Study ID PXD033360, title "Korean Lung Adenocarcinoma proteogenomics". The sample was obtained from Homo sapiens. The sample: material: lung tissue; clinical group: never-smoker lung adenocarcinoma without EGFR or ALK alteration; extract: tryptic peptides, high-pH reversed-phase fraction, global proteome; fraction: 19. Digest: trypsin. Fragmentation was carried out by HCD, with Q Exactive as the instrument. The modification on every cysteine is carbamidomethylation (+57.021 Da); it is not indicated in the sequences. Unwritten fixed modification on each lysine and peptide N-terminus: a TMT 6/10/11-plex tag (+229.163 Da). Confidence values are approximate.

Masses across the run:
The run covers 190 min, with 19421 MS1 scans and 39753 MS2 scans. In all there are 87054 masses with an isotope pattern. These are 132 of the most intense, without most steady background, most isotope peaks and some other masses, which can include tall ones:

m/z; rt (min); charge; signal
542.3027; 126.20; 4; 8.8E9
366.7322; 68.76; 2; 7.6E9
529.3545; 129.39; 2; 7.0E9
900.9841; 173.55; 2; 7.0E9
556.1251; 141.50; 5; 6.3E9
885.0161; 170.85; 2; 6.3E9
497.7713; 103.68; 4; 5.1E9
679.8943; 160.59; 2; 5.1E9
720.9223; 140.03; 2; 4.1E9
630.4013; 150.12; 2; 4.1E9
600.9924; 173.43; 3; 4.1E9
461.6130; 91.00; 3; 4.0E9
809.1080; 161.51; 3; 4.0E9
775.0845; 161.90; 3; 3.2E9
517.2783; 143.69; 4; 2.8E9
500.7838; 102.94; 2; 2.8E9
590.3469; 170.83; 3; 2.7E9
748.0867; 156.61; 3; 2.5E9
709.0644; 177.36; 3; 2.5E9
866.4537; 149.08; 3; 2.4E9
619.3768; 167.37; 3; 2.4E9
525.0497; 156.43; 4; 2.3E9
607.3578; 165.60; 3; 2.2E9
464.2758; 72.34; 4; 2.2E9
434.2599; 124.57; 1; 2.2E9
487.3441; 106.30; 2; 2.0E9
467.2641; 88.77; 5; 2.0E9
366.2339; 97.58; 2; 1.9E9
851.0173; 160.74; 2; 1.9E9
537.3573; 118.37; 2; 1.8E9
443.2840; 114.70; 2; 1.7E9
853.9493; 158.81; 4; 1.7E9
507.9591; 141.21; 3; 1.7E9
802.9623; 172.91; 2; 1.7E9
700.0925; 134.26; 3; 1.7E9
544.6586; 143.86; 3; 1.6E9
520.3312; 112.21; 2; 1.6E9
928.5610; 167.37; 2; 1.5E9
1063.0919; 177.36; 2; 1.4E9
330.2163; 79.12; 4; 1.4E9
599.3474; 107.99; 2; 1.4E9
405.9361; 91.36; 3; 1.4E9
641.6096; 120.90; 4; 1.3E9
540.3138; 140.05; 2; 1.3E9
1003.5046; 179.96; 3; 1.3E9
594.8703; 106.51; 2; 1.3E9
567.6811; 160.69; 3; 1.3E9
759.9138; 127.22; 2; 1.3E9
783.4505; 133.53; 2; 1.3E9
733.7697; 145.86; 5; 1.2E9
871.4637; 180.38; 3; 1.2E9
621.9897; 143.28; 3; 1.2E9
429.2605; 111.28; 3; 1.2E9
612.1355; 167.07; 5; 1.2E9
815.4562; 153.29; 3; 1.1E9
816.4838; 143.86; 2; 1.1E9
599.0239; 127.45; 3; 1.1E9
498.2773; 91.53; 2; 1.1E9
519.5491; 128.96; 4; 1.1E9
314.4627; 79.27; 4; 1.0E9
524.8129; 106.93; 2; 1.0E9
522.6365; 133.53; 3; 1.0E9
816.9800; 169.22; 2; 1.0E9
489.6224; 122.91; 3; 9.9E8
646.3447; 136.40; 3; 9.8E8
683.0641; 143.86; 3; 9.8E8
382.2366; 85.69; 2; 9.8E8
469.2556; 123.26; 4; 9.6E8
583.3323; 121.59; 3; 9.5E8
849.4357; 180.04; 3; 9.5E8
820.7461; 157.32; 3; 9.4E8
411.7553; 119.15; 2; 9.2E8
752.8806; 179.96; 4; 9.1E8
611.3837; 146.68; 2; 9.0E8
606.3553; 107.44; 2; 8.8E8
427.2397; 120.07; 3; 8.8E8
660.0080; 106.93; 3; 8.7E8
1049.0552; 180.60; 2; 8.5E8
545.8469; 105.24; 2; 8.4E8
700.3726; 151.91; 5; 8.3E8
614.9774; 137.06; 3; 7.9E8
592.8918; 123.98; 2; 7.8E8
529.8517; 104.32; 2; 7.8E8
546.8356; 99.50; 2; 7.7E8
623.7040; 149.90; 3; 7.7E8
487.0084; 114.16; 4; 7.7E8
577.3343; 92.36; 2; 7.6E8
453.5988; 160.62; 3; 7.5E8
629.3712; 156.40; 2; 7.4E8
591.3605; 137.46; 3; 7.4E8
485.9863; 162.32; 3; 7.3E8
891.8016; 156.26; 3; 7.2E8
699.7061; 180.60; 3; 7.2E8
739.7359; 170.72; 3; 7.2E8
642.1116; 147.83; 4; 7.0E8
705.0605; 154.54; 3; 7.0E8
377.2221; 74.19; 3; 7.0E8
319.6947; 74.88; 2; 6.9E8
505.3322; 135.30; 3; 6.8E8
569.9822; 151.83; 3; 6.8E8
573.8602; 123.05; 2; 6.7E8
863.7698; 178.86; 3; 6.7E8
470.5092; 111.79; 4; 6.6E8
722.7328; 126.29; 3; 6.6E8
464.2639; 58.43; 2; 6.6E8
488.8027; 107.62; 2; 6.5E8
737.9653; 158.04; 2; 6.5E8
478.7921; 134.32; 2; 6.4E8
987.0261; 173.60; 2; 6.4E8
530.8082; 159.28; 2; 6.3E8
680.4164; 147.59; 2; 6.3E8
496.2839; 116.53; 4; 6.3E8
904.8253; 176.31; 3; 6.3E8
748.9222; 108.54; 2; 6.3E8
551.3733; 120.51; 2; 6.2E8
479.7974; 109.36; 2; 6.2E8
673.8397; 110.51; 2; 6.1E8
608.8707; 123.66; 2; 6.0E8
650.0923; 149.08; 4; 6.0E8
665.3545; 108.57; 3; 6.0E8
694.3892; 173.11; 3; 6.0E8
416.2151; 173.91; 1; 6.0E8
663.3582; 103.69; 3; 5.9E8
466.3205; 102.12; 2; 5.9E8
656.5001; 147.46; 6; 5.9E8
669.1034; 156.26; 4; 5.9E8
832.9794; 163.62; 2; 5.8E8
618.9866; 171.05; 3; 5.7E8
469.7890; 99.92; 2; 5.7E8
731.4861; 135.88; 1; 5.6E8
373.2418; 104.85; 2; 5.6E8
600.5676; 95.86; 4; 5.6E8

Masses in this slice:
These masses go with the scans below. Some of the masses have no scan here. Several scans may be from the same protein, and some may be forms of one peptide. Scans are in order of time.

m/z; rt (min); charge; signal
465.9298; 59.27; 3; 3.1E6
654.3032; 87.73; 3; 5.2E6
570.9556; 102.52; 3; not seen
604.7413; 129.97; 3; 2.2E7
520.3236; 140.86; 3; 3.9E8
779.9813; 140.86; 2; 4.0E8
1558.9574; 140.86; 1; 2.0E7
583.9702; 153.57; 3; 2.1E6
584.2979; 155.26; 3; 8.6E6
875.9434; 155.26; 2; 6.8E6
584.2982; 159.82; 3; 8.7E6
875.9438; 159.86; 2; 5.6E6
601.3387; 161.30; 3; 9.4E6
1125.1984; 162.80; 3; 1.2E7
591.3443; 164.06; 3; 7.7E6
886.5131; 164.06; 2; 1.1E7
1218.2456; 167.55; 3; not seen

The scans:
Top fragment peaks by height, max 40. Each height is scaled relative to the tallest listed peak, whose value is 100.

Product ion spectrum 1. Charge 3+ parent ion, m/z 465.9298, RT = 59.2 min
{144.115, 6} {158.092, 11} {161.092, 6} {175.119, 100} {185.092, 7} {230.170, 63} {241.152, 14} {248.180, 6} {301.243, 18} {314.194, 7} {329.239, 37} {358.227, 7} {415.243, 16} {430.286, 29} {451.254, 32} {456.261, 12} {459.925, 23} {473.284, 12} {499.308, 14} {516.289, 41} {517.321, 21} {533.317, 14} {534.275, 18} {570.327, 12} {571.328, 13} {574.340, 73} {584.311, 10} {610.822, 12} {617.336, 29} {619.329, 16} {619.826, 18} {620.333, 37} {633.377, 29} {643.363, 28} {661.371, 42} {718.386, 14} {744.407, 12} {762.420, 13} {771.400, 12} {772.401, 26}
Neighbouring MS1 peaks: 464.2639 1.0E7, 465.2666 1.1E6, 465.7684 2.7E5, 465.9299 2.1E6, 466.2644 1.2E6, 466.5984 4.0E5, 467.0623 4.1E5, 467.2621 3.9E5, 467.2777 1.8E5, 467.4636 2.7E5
Identified fragments:
m/z 175.119: y1 +R
m/z 533.317: y4 +TTR
m/z 534.275: y10^2
m/z 329.239: b1 +V
m/z 430.286: b2 +T
m/z 517.321: b3 +S
m/z 574.340: b4 +G
m/z 661.371: b5 +S
m/z 762.420: b6 +T
m/z 158.092: y1-NH3
m/z 314.194: y2-NH3
m/z 415.243: y3-NH3
m/z 516.289: y4-NH3
m/z 617.336: y5-NH3
m/z 718.386: y6-NH3
m/z 499.308: b3-H2O
m/z 643.363: b5-H2O
m/z 744.407: b6-H2O
m/z 301.243: a1
m/z 633.377: a5
m/z 459.925: precursor-H2O^3
m/z 230.170: cleaved tag
ID: VTSGSTTTTRR
Conf.: 99%
Protein: Fibrinogen alpha chain (FGA, P02671)

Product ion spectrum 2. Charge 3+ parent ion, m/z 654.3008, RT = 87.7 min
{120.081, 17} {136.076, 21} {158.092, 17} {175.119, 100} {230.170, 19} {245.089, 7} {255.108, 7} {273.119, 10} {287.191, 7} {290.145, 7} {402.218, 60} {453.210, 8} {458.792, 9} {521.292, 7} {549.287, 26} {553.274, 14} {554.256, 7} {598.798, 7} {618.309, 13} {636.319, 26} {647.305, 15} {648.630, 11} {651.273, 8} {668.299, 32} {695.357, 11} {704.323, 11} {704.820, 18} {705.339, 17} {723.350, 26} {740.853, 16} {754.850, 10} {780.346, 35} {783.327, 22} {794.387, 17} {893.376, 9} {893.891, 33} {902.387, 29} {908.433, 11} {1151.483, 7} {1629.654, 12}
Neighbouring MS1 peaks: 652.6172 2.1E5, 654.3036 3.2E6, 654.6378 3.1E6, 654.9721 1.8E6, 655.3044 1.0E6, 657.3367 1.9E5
Identified fragments:
m/z 175.119: y1 +R
m/z 290.145: y2 +N(+0.98)
m/z 453.210: y3 +Y
m/z 554.256: y4 +T
m/z 668.299: y5 +N
m/z 783.327: y6 +D
m/z 780.346: y13^2
m/z 287.191: b1 +G
m/z 402.218: b2 +D
m/z 549.287: b3 +F
m/z 636.319: b4 +S
m/z 723.350: b5 +S
m/z 794.387: b6 +A
m/z 908.433: b7 +N
m/z 647.305: b10^2 +NRD
m/z 704.323: b11^2 +N
m/z 754.850: b12^2 +T
m/z 893.891: b14^2 +YN(+0.98)
m/z 158.092: y1-NH3
m/z 273.119: y2-NH3
m/z 651.273: y5-NH3
m/z 618.309: b4-H2O
m/z 705.339: b5-H2O
m/z 521.292: a3
m/z 695.357: a5
m/z 648.630: precursor-NH3^3
m/z 120.081: imm(F)
m/z 136.076: imm(Y)
m/z 230.170: cleaved tag
ID: GDFSSANNRDNTYN(+0.98)R
Conf.: 99%
Protein: Fibrinogen alpha chain (FGA, P02671)

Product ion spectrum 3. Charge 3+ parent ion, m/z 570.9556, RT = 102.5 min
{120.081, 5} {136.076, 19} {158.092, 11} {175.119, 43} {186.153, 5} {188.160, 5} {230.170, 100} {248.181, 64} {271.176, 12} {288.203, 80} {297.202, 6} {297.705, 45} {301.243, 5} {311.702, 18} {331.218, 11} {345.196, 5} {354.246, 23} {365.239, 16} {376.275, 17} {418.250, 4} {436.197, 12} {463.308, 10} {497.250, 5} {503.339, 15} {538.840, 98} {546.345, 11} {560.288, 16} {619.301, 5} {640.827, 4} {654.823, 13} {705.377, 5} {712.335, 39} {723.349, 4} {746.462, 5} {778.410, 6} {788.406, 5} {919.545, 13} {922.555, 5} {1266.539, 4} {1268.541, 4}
Identified fragments:
m/z 175.119: y1 +R
m/z 288.203: y2 +L
m/z 619.301: y5 +SED
m/z 345.196: b1 +D
m/z 560.288: b3 +NT
m/z 723.349: b4 +Y
m/z 497.250: b6^2 +NR
m/z 654.823: b9^2 +VSE
m/z 712.335: b10^2 +D
m/z 158.092: y1-NH3
m/z 271.176: y2-NH3
m/z 136.076: imm(Y)
m/z 230.170: cleaved tag
ID: DNTYNRVSEDLR
Conf.: 99%
Protein: Fibrinogen alpha chain (FGA, P02671)

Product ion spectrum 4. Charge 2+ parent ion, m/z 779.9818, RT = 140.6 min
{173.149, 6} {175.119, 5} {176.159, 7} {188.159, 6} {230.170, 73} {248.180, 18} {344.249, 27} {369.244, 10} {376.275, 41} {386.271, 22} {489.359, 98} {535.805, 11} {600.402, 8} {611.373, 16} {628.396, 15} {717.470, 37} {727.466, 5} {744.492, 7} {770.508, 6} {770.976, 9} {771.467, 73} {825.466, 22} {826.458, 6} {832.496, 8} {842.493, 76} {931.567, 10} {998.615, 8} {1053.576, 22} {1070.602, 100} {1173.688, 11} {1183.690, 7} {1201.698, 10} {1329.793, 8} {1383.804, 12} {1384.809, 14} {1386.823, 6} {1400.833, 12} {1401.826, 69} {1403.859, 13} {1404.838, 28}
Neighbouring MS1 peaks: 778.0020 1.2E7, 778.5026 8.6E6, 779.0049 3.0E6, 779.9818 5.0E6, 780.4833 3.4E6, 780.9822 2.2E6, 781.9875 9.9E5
Identified fragments:
m/z 376.275: y1 +K
m/z 489.359: y2 +I
m/z 717.470: y4 +ID
m/z 832.496: y5 +D
m/z 931.567: y6 +V
m/z 1173.688: y8 +LE
m/z 386.271: b1 +R
m/z 628.396: b3 +LE
m/z 727.466: b4 +V
m/z 842.493: b5 +D
m/z 1070.602: b7 +ID
m/z 535.805: b7^2
m/z 1183.690: b8 +I
m/z 611.373: b3-NH3
m/z 825.466: b5-NH3
m/z 1053.576: b7-NH3
m/z 600.402: a3
m/z 770.976: precursor-H2O^2
m/z 771.467: precursor-NH3^2
m/z 230.170: cleaved tag
ID: RLEVDIDIK
Conf.: 99%
Protein: Fibrinogen alpha chain (FGA, P02671)

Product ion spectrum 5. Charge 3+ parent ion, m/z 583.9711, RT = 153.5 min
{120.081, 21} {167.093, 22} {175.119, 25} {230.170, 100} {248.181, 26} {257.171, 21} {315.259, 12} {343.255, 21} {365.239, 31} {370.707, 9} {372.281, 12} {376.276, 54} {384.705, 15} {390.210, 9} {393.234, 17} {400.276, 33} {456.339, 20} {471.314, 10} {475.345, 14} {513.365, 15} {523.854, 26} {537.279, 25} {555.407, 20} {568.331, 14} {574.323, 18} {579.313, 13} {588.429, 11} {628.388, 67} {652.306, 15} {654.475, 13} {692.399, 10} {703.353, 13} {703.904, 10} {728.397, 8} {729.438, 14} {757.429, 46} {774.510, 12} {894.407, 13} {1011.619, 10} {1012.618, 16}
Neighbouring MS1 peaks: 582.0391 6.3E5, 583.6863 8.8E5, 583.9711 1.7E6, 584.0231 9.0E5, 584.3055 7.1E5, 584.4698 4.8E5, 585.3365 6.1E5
Identified fragments:
m/z 175.119: y1 +R
m/z 390.210: y3 +TN
m/z 537.279: y4 +F
m/z 652.306: y5 +D
m/z 894.407: y7 +NQ
m/z 400.276: b2 +GL
m/z 513.365: b3 +I
m/z 628.388: b4 +D
m/z 757.429: b5 +E
m/z 372.281: a2
m/z 729.438: a5
m/z 120.081: imm(F)
m/z 230.170: cleaved tag
ID: GLIDEVNQDFTNR
Conf.: 98%
Protein: Fibrinogen alpha chain (FGA, P02671)

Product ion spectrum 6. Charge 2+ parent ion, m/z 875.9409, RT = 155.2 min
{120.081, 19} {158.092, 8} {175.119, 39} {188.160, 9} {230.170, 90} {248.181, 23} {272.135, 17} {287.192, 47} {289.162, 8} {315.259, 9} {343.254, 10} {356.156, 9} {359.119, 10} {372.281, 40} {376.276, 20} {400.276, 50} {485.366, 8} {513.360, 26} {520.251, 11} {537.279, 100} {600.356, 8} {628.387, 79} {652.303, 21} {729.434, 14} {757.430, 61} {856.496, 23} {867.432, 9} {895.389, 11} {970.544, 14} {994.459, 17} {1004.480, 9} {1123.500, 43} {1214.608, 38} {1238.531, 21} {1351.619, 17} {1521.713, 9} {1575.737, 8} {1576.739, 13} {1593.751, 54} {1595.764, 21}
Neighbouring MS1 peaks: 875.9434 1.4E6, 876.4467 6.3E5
Compared with scan 5, this peptide measures about 0.98 Da heavier. Recurring here: scan 5's b2, b3, b4, b5, y1, y4 and y5. Moved by the same mass: that scan's y7 to 895.389.
Identified fragments:
m/z 175.119: y1 +R
m/z 289.162: y2 +N
m/z 537.279: y4 +FT
m/z 652.303: y5 +D
m/z 895.389: y7 +NQ(+0.98)
m/z 994.459: y8 +V
m/z 1123.500: y9 +E
m/z 1238.531: y10 +D
m/z 1351.619: y11 +I
m/z 287.192: b1 +G
m/z 400.276: b2 +L
m/z 513.360: b3 +I
m/z 628.387: b4 +D
m/z 757.430: b5 +E
m/z 856.496: b6 +V
m/z 970.544: b7 +N
m/z 1214.608: b9 +Q(+0.98)D
m/z 158.092: y1-NH3
m/z 272.135: y2-NH3
m/z 520.251: y4-NH3
m/z 372.281: a2
m/z 485.366: a3
m/z 729.434: a5
m/z 867.432: precursor-NH3^2
m/z 359.119: internal NQ(+0.98)D
m/z 120.081: imm(F)
m/z 230.170: cleaved tag
ID: GLIDEVNQ(+0.98)DFTNR
Conf.: 98%
Protein: Fibrinogen alpha chain (FGA, P02671)

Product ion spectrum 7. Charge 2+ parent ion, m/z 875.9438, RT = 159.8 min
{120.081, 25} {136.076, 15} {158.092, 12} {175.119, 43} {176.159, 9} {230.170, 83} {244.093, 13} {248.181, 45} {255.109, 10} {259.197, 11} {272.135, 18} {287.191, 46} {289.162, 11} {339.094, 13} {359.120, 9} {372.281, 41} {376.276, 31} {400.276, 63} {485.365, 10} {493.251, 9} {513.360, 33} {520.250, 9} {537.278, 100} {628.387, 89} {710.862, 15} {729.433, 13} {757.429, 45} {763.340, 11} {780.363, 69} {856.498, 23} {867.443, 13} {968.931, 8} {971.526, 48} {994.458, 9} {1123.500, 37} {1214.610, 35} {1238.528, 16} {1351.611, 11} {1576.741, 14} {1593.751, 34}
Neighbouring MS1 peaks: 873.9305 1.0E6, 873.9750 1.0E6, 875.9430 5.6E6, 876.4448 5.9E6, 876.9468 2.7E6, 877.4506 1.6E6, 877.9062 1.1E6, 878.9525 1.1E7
Same precursor as scan 6, but 5 min later. A modification may sit on another residue here, which would move the fragments between the two sites. Shared peaks include scan 6's b9, y1, y2, y4, y8, y9, y10 and y11.
Identified fragments:
m/z 175.119: y1 +R
m/z 289.162: y2 +N
m/z 537.278: y4 +FT
m/z 780.363: y6 +QD
m/z 994.458: y8 +VN(+0.98)
m/z 1123.500: y9 +E
m/z 1238.528: y10 +D
m/z 1351.611: y11 +I
m/z 287.191: b1 +G
m/z 400.276: b2 +L
m/z 513.360: b3 +I
m/z 628.387: b4 +D
m/z 757.429: b5 +E
m/z 856.498: b6 +V
m/z 971.526: b7 +N(+0.98)
m/z 1214.610: b9 +QD
m/z 158.092: y1-NH3
m/z 272.135: y2-NH3
m/z 520.250: y4-NH3
m/z 763.340: y6-NH3
m/z 259.197: a1
m/z 372.281: a2
m/z 485.365: a3
m/z 729.433: a5
m/z 244.093: internal N(+0.98)Q
m/z 359.120: internal N(+0.98)QD
m/z 120.081: imm(F)
m/z 230.170: cleaved tag
ID: GLIDEVN(+0.98)QDFTNR
Conf.: 99%
Protein: Fibrinogen alpha chain (FGA, P02671)

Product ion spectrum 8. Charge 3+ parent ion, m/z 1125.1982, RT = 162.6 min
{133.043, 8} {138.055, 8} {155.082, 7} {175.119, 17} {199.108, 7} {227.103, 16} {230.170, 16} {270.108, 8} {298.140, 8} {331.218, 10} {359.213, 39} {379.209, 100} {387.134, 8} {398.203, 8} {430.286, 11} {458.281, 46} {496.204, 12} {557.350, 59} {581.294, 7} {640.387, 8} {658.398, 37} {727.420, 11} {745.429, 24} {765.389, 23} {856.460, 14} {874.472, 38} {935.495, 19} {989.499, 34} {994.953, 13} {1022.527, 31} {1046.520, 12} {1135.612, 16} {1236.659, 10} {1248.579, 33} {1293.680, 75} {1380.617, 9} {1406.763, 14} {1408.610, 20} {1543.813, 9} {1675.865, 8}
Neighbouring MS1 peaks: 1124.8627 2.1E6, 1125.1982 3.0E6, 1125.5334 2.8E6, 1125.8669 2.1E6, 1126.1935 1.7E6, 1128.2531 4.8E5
Identified fragments:
m/z 175.119: y1 +R
m/z 379.209: y3 +GF
m/z 765.389: y7
m/z 935.495: y9 +GI
m/z 1022.527: y10 +S
m/z 1135.612: y11 +L
m/z 1236.659: y12 +T
m/z 1293.680: y13 +G
m/z 1406.763: y14 +L
m/z 359.213: b1 +E
m/z 458.281: b2 +V
m/z 557.350: b3 +V
m/z 658.398: b4 +T
m/z 745.429: b5 +S
m/z 874.472: b6 +E
m/z 989.499: b7 +D
m/z 1046.520: b8 +G
m/z 1248.579: b10 +SD
m/z 1408.610: b11 +C
m/z 1675.865: y17-CH4SO
m/z 640.387: b4-H2O
m/z 727.420: b5-H2O
m/z 856.460: b6-H2O
m/z 331.218: a1
m/z 430.286: a2
m/z 1380.617: a11
m/z 199.108: internal PE-CO
m/z 227.103: internal PE
m/z 298.140: internal PEA
m/z 387.134: internal CPE
m/z 133.043: imm(C(cam))
m/z 230.170: cleaved tag
ID: EVVTSEDGSDCPEAM(+15.99)DLGTLSGIGTLDGFR
Conf.: 90%
Protein: Fibrinogen alpha chain (FGA, P02671)

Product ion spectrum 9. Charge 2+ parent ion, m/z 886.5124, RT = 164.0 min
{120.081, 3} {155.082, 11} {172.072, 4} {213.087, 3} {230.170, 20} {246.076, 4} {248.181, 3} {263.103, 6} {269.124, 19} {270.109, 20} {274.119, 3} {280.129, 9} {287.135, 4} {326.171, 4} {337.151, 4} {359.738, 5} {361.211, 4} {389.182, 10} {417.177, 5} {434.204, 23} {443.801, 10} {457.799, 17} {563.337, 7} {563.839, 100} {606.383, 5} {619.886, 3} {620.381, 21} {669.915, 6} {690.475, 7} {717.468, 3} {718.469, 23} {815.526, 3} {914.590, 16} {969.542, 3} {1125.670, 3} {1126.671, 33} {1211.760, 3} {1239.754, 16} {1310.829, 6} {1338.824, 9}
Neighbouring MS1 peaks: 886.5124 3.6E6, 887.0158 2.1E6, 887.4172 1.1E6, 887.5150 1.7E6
Identified fragments:
m/z 280.129: y2 +NF
m/z 337.151: y3 +G
m/z 434.204: y4 +P
m/z 361.211: b1 +M
m/z 718.469: b2 +K
m/z 815.526: b3 +P
m/z 914.590: b4 +V
m/z 1126.671: b6 +PD
m/z 563.839: b6^2
m/z 1239.754: b7 +L
m/z 620.381: b7^2
m/z 1338.824: b8 +V
m/z 669.915: b8^2
m/z 263.103: y2-NH3
m/z 417.177: y4-NH3
m/z 690.475: a2
m/z 1211.760: a7
m/z 1310.829: a8
m/z 155.082: internal PG
m/z 172.072: internal GN
m/z 213.087: internal PD
m/z 269.124: internal PGN
m/z 326.171: internal PDL
m/z 120.081: imm(F)
m/z 230.170: cleaved tag
ID: MKPVPDLVPGNF
Conf.: 99%
Protein: Fibrinogen alpha chain (FGA, P02671)

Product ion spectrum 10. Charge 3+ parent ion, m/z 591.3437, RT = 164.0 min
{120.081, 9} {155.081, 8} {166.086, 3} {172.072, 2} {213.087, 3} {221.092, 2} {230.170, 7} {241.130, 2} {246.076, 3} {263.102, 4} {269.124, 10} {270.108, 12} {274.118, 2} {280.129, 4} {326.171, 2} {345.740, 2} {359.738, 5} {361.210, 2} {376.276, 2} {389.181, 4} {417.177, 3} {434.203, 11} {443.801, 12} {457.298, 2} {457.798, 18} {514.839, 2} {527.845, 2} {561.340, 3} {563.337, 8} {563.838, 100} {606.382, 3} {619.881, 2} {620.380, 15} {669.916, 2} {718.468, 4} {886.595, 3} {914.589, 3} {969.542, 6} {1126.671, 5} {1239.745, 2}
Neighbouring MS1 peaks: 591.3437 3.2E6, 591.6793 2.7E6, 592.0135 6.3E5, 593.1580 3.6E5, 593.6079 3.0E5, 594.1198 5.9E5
The same neutral mass as scan 9, in a different charge state and at about the same time. The peaks in common include that scan's b4, b6, b6^2, b7, b7^2, b8^2, y2 and y4.
Identified fragments:
m/z 166.086: y1 +F
m/z 280.129: y2 +N
m/z 434.203: y4 +PG
m/z 361.210: b1 +M
m/z 718.468: b2 +K
m/z 359.738: b2^2
m/z 914.589: b4 +PV
m/z 457.798: b4^2
m/z 1126.671: b6 +PD
m/z 563.838: b6^2
m/z 1239.745: b7 +L
m/z 620.380: b7^2
m/z 669.916: b8^2 +V
m/z 263.102: y2-NH3
m/z 417.177: y4-NH3
m/z 886.595: a4
m/z 155.081: internal PG
m/z 172.072: internal GN
m/z 213.087: internal PD
m/z 269.124: internal PGN
m/z 326.171: internal PDL
m/z 120.081: imm(F)
m/z 230.170: cleaved tag
ID: MKPVPDLVPGNF
Conf.: 99%
Protein: Fibrinogen alpha chain (FGA, P02671)

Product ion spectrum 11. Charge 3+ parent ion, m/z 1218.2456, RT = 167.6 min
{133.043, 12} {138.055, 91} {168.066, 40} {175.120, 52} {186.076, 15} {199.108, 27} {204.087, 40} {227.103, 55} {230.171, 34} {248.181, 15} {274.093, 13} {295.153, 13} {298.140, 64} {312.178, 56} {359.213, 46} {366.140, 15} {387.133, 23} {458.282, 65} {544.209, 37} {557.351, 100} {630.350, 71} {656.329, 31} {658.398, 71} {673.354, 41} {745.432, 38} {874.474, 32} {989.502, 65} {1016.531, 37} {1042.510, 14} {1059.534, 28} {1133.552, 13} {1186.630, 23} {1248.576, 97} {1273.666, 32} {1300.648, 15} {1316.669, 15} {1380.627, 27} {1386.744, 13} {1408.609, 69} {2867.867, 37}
Identified fragments:
m/z 175.120: y1 +R
m/z 312.178: y2 +H
m/z 359.213: b1 +E
m/z 458.282: b2 +V
m/z 557.351: b3 +V
m/z 658.398: b4 +T
m/z 745.432: b5 +S
m/z 874.474: b6 +E
m/z 989.502: b7 +D
m/z 1133.552: b9 +GS
m/z 1248.576: b10 +D
m/z 1408.609: b11 +C
m/z 295.153: y2-NH3
m/z 1380.627: y26-NH3^2
m/z 199.108: internal PE-CO
m/z 227.103: internal PE
m/z 298.140: internal PEA
m/z 387.133: internal CPE
m/z 544.209: internal PEAMD
m/z 133.043: imm(C(cam))
m/z 230.171: cleaved tag
ID: EVVTSEDGSDCPEAMDLGTLSGIGTLDGFRHR picked at isotope +2
Conf.: 90%
Protein: Fibrinogen alpha chain (FGA, P02671)

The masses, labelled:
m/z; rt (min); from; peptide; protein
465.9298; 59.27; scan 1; VTSGSTTTTRR; FGA
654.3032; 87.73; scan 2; GDFSSANNRDNTYN(+0.98)R; FGA
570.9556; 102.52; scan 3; DNTYNRVSEDLR; FGA
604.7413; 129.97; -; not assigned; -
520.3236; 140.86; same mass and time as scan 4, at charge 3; RLEVDIDIK; FGA
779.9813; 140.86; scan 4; RLEVDIDIK; FGA
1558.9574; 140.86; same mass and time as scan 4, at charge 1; RLEVDIDIK; FGA
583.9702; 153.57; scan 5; GLIDEVNQDFTNR; FGA
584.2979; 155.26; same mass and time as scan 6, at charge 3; GLIDEVNQ(+0.98)DFTNR; FGA
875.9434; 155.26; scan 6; GLIDEVNQ(+0.98)DFTNR; FGA
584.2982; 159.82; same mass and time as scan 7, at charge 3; GLIDEVN(+0.98)QDFTNR; FGA
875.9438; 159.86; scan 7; GLIDEVN(+0.98)QDFTNR; FGA
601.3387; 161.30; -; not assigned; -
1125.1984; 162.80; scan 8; EVVTSEDGSDCPEAM(+15.99)DLGTLSGIGTLDGFR; FGA
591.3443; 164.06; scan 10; MKPVPDLVPGNF; FGA
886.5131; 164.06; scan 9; MKPVPDLVPGNF; FGA
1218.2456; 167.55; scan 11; EVVTSEDGSDCPEAMDLGTLSGIGTLDGFRHR picked at isotope +2; FGA

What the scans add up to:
- Scans 1, 2, 3, 4, 5, 6, 7, 8, 9, 10 and 11: 8 peptides of Fibrinogen alpha chain (FGA, P02671). These scans cover residues 72-84, 115-135, 168-176, 226-237, 449-459 and 481-512 of its 866 residues.